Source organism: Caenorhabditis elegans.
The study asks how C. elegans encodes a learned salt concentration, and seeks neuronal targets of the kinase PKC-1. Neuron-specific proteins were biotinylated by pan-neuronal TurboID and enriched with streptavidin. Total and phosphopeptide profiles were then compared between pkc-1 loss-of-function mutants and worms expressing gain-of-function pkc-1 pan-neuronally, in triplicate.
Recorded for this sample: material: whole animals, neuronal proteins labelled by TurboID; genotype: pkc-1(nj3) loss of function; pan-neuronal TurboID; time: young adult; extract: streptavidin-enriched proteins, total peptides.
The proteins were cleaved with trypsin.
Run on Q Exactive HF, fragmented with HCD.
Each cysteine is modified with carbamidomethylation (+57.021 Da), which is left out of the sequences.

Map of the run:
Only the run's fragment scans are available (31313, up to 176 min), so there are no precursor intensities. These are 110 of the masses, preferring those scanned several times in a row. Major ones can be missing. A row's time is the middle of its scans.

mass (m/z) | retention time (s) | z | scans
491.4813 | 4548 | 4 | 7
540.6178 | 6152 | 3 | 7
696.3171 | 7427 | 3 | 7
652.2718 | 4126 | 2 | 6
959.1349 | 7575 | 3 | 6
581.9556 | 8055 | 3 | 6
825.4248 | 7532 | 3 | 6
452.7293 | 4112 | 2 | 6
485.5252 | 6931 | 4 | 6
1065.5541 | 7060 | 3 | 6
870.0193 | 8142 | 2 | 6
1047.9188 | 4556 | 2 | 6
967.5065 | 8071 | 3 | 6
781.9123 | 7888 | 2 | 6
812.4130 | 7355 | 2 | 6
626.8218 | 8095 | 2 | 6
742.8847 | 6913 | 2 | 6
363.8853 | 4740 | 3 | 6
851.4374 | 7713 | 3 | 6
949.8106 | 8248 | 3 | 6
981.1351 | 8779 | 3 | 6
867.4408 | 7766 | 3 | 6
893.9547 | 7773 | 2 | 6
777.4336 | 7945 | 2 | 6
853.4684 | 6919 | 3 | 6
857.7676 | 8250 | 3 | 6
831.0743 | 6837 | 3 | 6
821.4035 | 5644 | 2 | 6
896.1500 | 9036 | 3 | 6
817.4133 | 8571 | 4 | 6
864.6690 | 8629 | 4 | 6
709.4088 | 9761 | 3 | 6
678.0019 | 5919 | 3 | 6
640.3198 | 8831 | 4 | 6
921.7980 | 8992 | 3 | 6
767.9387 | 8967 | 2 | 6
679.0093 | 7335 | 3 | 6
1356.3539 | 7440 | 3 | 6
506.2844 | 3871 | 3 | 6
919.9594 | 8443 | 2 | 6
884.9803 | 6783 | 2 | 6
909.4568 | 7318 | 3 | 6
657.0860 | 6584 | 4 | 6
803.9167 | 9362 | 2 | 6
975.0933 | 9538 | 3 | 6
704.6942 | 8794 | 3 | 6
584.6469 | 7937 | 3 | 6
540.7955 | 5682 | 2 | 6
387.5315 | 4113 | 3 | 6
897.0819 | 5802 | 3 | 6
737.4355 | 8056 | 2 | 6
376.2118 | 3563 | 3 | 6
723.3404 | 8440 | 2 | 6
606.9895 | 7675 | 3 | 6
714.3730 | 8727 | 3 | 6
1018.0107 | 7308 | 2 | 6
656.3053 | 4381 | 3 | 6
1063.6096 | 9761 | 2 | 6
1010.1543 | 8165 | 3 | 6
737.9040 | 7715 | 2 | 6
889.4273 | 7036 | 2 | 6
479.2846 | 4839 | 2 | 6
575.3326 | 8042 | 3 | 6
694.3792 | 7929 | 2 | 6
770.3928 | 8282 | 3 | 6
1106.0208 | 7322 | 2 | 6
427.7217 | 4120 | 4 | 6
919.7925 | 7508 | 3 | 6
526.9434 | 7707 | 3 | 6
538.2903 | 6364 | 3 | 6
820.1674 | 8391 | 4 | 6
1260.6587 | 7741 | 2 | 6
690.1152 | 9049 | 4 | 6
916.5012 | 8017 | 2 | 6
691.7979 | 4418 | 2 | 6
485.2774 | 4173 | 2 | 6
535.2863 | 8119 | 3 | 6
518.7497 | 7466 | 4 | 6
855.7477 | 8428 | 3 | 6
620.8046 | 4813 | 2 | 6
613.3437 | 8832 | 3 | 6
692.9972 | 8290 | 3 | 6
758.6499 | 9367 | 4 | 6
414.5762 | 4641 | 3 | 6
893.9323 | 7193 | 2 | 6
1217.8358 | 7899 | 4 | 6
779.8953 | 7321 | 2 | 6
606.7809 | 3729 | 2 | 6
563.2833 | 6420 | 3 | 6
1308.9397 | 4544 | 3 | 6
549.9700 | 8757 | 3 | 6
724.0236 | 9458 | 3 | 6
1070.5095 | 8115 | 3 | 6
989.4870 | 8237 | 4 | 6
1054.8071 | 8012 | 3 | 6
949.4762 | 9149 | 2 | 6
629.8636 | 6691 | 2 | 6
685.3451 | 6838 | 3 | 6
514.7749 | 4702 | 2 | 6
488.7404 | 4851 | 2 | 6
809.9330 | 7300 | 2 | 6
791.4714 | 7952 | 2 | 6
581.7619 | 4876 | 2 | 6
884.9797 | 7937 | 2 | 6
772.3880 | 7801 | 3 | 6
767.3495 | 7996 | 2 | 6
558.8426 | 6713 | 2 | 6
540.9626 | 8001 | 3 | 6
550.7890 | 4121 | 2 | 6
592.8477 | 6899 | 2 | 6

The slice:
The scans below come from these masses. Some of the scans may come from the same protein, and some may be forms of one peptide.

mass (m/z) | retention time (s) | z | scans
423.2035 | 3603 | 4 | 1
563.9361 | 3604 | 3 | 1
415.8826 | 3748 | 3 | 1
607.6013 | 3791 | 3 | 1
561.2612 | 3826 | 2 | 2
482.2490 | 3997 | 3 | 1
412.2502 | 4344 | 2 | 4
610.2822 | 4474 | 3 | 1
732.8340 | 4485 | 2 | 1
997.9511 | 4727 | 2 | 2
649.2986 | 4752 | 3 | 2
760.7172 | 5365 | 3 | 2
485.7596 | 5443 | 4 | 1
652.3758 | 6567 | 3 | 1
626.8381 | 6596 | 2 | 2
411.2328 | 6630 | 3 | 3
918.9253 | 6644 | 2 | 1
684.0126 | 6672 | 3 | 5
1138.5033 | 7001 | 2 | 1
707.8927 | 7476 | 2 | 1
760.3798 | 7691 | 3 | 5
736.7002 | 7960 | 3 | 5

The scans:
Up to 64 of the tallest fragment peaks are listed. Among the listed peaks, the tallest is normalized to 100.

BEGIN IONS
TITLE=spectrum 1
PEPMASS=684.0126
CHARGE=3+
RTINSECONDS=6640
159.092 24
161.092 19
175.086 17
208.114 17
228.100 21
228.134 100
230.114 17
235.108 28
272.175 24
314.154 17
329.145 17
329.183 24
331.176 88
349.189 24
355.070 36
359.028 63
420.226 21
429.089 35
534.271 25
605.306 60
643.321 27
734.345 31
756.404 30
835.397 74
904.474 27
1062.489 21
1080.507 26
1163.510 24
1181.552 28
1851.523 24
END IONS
Top candidate: unassigned

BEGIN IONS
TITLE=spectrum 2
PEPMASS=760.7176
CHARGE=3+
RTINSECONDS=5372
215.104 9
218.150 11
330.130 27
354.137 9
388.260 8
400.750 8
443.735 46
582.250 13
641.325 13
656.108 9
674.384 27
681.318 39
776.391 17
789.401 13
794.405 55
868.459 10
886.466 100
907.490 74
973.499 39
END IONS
Top candidate: EVSHEVIIVDDASPDGTQGIAK (90%)
Protein: Dolichol-phosphate mannosyltransferase subunit 1 (dpm-1, Q9TYJ7)
What each peak is: 218.150 y2, 388.260 y4, 674.384 y7, 789.401 y8, 886.466 y9, 443.735 y9²⁺, 973.499 y10, 582.250 b5, 681.318 b6, 794.405 b7, 907.490 b8, 868.459 y9-H2O, 776.391 b7-H2O, 215.104 VD internal, 330.130 VDD internal

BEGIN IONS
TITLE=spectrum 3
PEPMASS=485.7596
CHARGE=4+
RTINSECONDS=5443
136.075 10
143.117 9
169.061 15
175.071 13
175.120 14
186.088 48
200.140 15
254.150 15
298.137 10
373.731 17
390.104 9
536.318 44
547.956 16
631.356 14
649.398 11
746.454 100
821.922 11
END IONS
Top candidate: ANIGDAHAMGQKPITFIR (90%)
Protein: alanine transaminase (C32F10.8, O01685)
What each peak is: 175.120 y1, 536.318 y4, 649.398 y5, 746.454 y6, 373.731 y6²⁺, 631.356 y11²⁺, 547.956 y15³⁺, 186.088 b2, 169.061 b2-NH3

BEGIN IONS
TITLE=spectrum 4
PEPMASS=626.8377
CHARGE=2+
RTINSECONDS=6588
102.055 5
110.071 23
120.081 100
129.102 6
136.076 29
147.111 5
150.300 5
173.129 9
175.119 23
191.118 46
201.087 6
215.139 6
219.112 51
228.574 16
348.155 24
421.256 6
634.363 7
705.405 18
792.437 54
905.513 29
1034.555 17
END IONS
Top candidate: FAELSANVFVR (99%)
Protein: Phosphoglucomutase-2 (pgm-2, O45934)
What each peak is: 175.119 y1, 421.256 y3, 634.363 y5, 705.405 y6, 792.437 y7, 905.513 y8, 1034.555 y9, 219.112 b2, 348.155 b3, 191.118 a2, 201.087 AE internal, 102.055 imm E, 120.081 imm F

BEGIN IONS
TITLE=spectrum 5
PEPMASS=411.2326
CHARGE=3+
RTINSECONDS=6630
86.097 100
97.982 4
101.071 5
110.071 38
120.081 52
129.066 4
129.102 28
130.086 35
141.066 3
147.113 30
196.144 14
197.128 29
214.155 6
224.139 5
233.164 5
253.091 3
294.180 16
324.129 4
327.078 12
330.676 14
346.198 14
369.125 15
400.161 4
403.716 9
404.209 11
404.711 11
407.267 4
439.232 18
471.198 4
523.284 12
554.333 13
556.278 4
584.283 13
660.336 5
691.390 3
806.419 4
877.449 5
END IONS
Top candidate: QLIADHFLFK (99%)
Protein: arginine kinase (CELE_W10C8.5, O45011)
What each peak is: 147.113 y1, 294.180 y2, 407.267 y3, 554.333 y4, 691.390 y5, 346.198 y5²⁺, 806.419 y6, 403.716 y6²⁺, 877.449 y7, 439.232 y7²⁺, 129.102 y1-H2O, 130.086 y1-NH3, 224.139 b2-H2O, 523.284 b5-H2O, 330.676 b6-H2O²⁺, 404.209 b7-H2O²⁺, 101.071 a1, 214.155 a2, 253.091 DH internal, 324.129 ADH internal, 400.161 DHF internal, 471.198 ADHF internal, 86.097 imm L/I, 110.071 imm H, 120.081 imm F, 404.711 b7-H2O²⁺ 13C

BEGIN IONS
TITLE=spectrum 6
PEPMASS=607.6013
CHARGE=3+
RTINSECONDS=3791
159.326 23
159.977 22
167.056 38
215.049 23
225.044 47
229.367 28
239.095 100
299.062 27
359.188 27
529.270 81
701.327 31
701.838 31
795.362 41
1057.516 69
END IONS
Top candidate: ACGMATGDPQKDDEAVR (60%)
Protein: BZIP domain-containing protein (gei-4, H2L0F6), if the peptide is right
What each peak is: 1057.516 y9, 529.270 y9²⁺, 701.327 y13²⁺, 795.362 y15²⁺

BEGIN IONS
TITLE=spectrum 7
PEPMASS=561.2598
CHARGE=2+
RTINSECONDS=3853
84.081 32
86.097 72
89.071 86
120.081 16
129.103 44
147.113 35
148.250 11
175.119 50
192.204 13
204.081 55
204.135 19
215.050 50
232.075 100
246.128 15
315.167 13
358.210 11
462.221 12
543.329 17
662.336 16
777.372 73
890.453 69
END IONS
Top candidate: ACIDTVEEGK (99%)
Protein: Isocitrate dehydrogenase [NADP] (idh-2, O17643)
What each peak is: 147.113 y1, 204.135 y2, 462.221 y4, 662.336 y6, 777.372 y7, 890.453 y8, 232.075 b2, 129.103 y1-H2O, 315.167 y3-H2O, 204.081 a2, 84.081 imm K-NH3, 86.097 imm L/I

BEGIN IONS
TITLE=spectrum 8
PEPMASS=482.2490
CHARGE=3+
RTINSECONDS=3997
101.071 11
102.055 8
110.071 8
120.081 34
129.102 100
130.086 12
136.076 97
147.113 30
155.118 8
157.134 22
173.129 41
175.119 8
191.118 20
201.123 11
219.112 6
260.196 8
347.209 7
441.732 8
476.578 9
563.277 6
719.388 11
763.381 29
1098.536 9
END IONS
Top candidate: KAFSEYSDKELK (90%)
Protein: arginine kinase (CELE_W10C8.5, O45011)
What each peak is: 147.113 y1, 260.196 y2, 719.388 y6, 441.732 y7²⁺, 1098.536 y9, 347.209 b3, 563.277 b5, 129.102 y1-H2O, 130.086 y1-NH3, 476.578 parent-NH3³⁺, 191.118 AF-CO internal, 219.112 AF internal, 102.055 imm E, 120.081 imm F, 136.076 imm Y

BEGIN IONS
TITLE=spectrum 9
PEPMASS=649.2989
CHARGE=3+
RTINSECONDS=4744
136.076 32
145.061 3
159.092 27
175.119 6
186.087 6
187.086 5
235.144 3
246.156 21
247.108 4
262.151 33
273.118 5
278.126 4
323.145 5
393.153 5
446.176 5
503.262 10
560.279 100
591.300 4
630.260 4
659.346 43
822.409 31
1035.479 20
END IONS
Top candidate: not identified

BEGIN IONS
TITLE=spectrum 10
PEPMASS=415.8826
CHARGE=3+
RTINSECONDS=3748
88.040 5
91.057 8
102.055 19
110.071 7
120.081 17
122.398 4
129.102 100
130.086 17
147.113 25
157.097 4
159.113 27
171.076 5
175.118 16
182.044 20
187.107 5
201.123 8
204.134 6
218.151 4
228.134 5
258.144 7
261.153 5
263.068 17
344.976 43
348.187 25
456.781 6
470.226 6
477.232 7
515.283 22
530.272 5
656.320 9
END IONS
Top candidate: SVKPEDLESGGK (99%)
Protein: GrpE protein homolog, mitochondrial (C34C12.8, Q18421)
What each peak is: 147.113 y1, 204.134 y2, 261.153 y3, 348.187 y4, 477.232 y5, 530.272 y10²⁺, 187.107 b2, 656.320 b6, 129.102 y1-H2O, 130.086 y1-NH3, 159.113 a2, 470.226 KPED internal, 88.040 imm D, 102.055 imm E

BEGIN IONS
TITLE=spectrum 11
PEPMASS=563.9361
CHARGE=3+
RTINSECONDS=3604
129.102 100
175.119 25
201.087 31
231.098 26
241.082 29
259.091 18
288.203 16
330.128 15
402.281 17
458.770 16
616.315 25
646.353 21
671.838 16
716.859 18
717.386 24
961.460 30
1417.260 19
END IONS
Top candidate: EEAEAAKDEADEVKR (99%)
Protein: Tropomyosin isoforms c/e (lev-11, Q27249)
What each peak is: 175.119 y1, 402.281 y3, 646.353 y5, 717.386 y6, 961.460 y8, 616.315 y11²⁺, 259.091 b2, 330.128 b3, 671.838 y12-H2O²⁺, 241.082 b2-H2O, 231.098 a2, 201.087 EA internal

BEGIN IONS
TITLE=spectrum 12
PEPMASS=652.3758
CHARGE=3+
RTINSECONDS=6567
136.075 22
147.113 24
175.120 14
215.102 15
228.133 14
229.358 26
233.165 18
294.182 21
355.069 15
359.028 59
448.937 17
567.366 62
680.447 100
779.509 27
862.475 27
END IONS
Top candidate: TRPVLIVADQGGNVQLFK (90%)
Protein: U3 small nucleolar RNA-associated protein 18 homolog (B0280.9, P42000)
What each peak is: 147.113 y1, 294.182 y2, 862.475 y8, 567.366 b5, 680.447 b6, 779.509 b7, 228.133 VQ internal

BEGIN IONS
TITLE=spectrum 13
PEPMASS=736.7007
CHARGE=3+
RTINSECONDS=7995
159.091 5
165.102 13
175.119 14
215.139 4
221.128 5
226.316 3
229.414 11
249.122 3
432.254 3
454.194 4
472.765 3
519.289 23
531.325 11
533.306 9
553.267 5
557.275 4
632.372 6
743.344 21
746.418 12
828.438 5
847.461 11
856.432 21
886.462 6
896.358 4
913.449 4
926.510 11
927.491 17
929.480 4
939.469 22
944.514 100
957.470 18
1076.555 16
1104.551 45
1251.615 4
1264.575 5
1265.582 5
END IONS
Top candidate: DDRLGWLTFCPTNLGSTVR (99%)
Protein: arginine kinase (CELE_W10C8.5, O45011)
What each peak is: 175.119 y1, 519.289 y5, 632.372 y6, 746.418 y7, 847.461 y8, 944.514 y9, 472.765 y9²⁺, 1251.615 y11, 557.275 b5, 743.344 b6, 856.432 b7, 957.470 b8, 1104.551 b9, 1264.575 b10, 926.510 y9-H2O, 927.491 y9-NH3, 939.469 b8-H2O, 828.438 a7, 929.480 a8, 1076.555 a9, 215.139 LT internal, 221.128 TF-CO internal, 249.122 TF internal, 159.091 imm W, 1265.582 b10 13C

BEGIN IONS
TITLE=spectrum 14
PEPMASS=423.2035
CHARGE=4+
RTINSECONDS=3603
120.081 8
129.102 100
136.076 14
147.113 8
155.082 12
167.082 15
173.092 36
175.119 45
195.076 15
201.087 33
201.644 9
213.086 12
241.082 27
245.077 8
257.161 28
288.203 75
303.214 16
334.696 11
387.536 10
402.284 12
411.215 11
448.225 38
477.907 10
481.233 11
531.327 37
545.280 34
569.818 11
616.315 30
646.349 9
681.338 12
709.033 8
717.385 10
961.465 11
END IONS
The same neutral mass as scan 11, in a different charge state and at about the same time. The peaks in common include that scan's y1, y3, y5, y6, y8 and y11²⁺.
Top candidate: EEAEAAKDEADEVKR (99%)
Protein: Tropomyosin isoforms c/e (lev-11, Q27249)
What each peak is: 175.119 y1, 303.214 y2, 402.284 y3, 201.644 y3²⁺, 531.327 y4, 646.349 y5, 717.385 y6, 961.465 y8, 481.233 y8²⁺, 545.280 y9²⁺, 387.536 y10³⁺, 616.315 y11²⁺, 411.215 y11³⁺, 477.907 y13³⁺, 257.161 y4-H2O²⁺, 241.082 b2-H2O, 173.092 EA-CO internal, 201.087 EA internal, 245.077 DE internal

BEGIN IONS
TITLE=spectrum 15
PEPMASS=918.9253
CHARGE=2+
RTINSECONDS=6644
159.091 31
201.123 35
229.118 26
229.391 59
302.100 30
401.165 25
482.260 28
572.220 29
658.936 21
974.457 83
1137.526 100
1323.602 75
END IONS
Top candidate: VEGDLWYSNQYSTFK (90%)
Protein: Fatty acid-binding protein homolog 6 (lbp-6, O01812)
What each peak is: 482.260 y4, 974.457 y8, 1137.526 y9, 1323.602 y10, 229.118 b2, 401.165 b4, 201.123 a2, 302.100 EGD internal, 159.091 imm W

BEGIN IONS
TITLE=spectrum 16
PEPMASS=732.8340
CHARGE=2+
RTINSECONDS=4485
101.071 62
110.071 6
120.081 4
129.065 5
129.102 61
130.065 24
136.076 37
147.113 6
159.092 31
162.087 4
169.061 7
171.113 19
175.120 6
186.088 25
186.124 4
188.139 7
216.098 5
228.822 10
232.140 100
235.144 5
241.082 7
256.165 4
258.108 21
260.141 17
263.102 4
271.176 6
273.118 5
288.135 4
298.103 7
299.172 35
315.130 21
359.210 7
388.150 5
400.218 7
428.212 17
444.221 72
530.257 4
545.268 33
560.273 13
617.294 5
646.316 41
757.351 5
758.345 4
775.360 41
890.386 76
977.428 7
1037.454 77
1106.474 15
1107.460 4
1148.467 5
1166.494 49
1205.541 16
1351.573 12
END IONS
Top candidate: LGQEFDETTPDGR (99%)
Protein: Fatty acid-binding protein homolog 6 (lbp-6, O01812)
What each peak is: 175.120 y1, 232.140 y2, 444.221 y4, 545.268 y5, 646.316 y6, 775.360 y7, 890.386 y8, 1037.454 y9, 1166.494 y10, 1351.573 y12, 171.113 b2, 299.172 b3, 428.212 b4, 757.351 y7-H2O, 271.176 a3, 400.218 a4, 186.088 GQ internal, 258.108 QE internal, 263.102 FD internal, 315.130 GQE internal, 101.071 imm Q, 120.081 imm F

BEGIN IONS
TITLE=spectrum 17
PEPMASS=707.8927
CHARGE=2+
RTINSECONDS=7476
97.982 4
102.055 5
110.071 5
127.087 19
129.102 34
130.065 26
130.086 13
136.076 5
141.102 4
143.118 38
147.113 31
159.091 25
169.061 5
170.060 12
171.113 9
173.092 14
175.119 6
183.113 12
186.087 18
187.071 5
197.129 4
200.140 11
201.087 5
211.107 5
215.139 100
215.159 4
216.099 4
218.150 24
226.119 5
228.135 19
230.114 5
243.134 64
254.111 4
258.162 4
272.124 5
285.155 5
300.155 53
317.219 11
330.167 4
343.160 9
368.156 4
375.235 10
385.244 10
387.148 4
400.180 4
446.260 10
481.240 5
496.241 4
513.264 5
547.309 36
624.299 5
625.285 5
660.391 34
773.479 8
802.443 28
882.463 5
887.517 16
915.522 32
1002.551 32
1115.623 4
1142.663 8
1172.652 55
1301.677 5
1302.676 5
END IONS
Top candidate: IEGLDNLITEVAK (99%)
Protein: Protein F37C4.5 (F37C4.5, O44400)
What each peak is: 147.113 y1, 218.150 y2, 317.219 y3, 446.260 y4, 547.309 y5, 660.391 y6, 773.479 y7, 887.517 y8, 1002.551 y9, 1115.623 y10, 1172.652 y11, 243.134 b2, 300.155 b3, 129.102 y1-H2O, 130.086 y1-NH3, 200.140 y2-H2O, 624.299 b6-H2O, 625.285 b6-NH3, 215.139 a2, 143.118 GL-CO internal, 169.061 EG-H2O internal, 171.113 GL internal, 187.071 EG internal, 228.135 NL internal, 330.167 TEV internal, 343.160 LDN internal, 400.180 GLDN internal, 102.055 imm E

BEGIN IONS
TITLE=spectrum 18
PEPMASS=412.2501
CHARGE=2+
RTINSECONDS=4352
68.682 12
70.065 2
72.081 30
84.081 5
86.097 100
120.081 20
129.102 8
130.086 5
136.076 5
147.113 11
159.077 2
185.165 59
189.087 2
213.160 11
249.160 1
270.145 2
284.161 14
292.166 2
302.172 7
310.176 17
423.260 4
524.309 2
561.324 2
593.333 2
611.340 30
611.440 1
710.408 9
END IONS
Top candidate: LVSTLYK (99%)
Protein: Probable citrate synthase, mitochondrial (cts-1, P34575)
What each peak is: 147.113 y1, 310.176 y2, 423.260 y3, 524.309 y4, 611.340 y5, 710.408 y6, 213.160 b2, 129.102 y1-H2O, 130.086 y1-NH3, 292.166 y2-H2O, 593.333 y5-H2O, 185.165 a2, 189.087 ST internal, 284.161 STL-H2O internal, 302.172 STL internal, 72.081 imm V, 84.081 imm K-NH3, 86.097 imm L/I, 136.076 imm Y

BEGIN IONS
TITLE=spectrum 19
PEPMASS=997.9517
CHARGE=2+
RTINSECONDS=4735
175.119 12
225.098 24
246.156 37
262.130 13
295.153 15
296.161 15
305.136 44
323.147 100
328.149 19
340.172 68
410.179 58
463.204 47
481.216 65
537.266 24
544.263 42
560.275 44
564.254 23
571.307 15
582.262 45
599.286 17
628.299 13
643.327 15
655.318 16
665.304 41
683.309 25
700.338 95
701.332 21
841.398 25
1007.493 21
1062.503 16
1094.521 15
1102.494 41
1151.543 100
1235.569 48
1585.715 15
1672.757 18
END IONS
Top candidate: no confident match

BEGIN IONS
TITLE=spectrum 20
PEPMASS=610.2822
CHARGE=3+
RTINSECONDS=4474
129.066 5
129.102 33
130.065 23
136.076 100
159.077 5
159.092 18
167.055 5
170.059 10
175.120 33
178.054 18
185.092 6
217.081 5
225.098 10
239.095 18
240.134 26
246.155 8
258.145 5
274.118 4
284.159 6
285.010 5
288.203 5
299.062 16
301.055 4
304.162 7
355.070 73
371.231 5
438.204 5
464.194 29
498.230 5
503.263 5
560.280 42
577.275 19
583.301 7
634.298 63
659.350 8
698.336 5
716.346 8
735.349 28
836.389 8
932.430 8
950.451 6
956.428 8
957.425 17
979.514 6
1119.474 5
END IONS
Top candidate: EKIETDYGGTTGLCER (99%)
Protein: Calcium-transporting ATPase (mca-3, Q95XP5)
What each peak is: 175.120 y1, 304.162 y2, 464.194 y3, 577.275 y4, 634.298 y5, 735.349 y6, 836.389 y7, 950.451 y9, 258.145 b2, 371.231 b3, 716.346 b6, 438.204 y8-H2O²⁺, 932.430 y9-H2O, 240.134 b2-H2O, 583.301 b5-H2O, 698.336 b6-H2O, 159.077 GT internal, 217.081 TD internal, 136.076 imm Y

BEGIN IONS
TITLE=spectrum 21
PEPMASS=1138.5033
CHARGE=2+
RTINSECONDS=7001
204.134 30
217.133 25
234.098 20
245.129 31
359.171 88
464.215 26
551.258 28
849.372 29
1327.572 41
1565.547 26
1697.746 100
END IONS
Top candidate: GYPFNPCLTQDNYLEMEGK (60%)
Protein: arginine kinase (CELE_W10C8.5, O45011), if the peptide is right
What each peak is: 204.134 y2, 464.215 y4, 1327.572 y11, 1697.746 y14, 849.372 y14²⁺, 217.133 PF-CO internal, 245.129 PF internal, 359.171 PFN internal

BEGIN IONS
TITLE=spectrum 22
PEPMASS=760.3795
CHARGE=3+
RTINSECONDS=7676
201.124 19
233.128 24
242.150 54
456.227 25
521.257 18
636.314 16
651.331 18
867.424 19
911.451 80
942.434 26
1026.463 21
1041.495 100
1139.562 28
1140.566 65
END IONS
Top candidate: SSPLFHSADVVIDPYFEVEK (90%)
Protein: Phosphoglucomutase-2 (pgm-2, O45934)
What each peak is: 651.331 y5, 911.451 y7, 456.227 y7²⁺, 1026.463 y8, 1139.562 y9, 942.434 b9, 1041.495 b10, 521.257 b10²⁺, 1140.566 b11

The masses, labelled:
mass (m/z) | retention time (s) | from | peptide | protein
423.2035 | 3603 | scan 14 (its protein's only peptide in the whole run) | EEAEAAKDEADEVKR | lev-11 (rests on one peptide)
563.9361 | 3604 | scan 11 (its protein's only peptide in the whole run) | EEAEAAKDEADEVKR | lev-11 (rests on one peptide)
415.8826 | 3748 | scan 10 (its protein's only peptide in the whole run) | SVKPEDLESGGK | C34C12.8 (rests on one peptide)
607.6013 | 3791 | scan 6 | ACGMATGDPQKDDEAVR (uncertain) | gei-4, if the peptide is right
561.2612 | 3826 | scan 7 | ACIDTVEEGK | idh-2
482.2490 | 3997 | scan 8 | KAFSEYSDKELK | arginine kinase (O45011)
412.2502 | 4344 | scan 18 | LVSTLYK | cts-1
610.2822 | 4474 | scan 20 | EKIETDYGGTTGLCER | mca-3
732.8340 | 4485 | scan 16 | LGQEFDETTPDGR | lbp-6
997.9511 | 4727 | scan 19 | unknown | -
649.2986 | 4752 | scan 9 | unknown | -
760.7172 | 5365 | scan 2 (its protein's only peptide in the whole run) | EVSHEVIIVDDASPDGTQGIAK | dpm-1 (rests on one peptide)
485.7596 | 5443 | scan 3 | ANIGDAHAMGQKPITFIR | C32F10.8
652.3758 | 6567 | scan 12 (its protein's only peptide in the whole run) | TRPVLIVADQGGNVQLFK | B0280.9 (rests on one peptide)
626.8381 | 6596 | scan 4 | FAELSANVFVR | pgm-2
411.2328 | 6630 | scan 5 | QLIADHFLFK | arginine kinase (O45011)
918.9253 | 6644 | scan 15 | VEGDLWYSNQYSTFK | lbp-6
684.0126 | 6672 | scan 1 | unknown | -
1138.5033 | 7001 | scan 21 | GYPFNPCLTQDNYLEMEGK (uncertain) | arginine kinase (O45011), if the peptide is right
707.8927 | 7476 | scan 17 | IEGLDNLITEVAK | F37C4.5
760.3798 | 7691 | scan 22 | SSPLFHSADVVIDPYFEVEK | pgm-2
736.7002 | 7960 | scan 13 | DDRLGWLTFCPTNLGSTVR | arginine kinase (O45011)

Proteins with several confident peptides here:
- Scans 4 and 22: 2 peptides of Phosphoglucomutase-2 (pgm-2, O45934). These scans cover residues 106-116 and 200-219 of its 595 residues.
- Scans 5, 8 and 13: 3 peptides of arginine kinase (CELE_W10C8.5, O45011). These scans cover residues 196-207, 223-232 and 305-323 of its 399 residues. Scan 21 may belong here too.
- Scans 15 and 16: 2 peptides of Fatty acid-binding protein homolog 6 (lbp-6, O01812). These scans cover residues 45-59 and 67-79 of its 135 residues.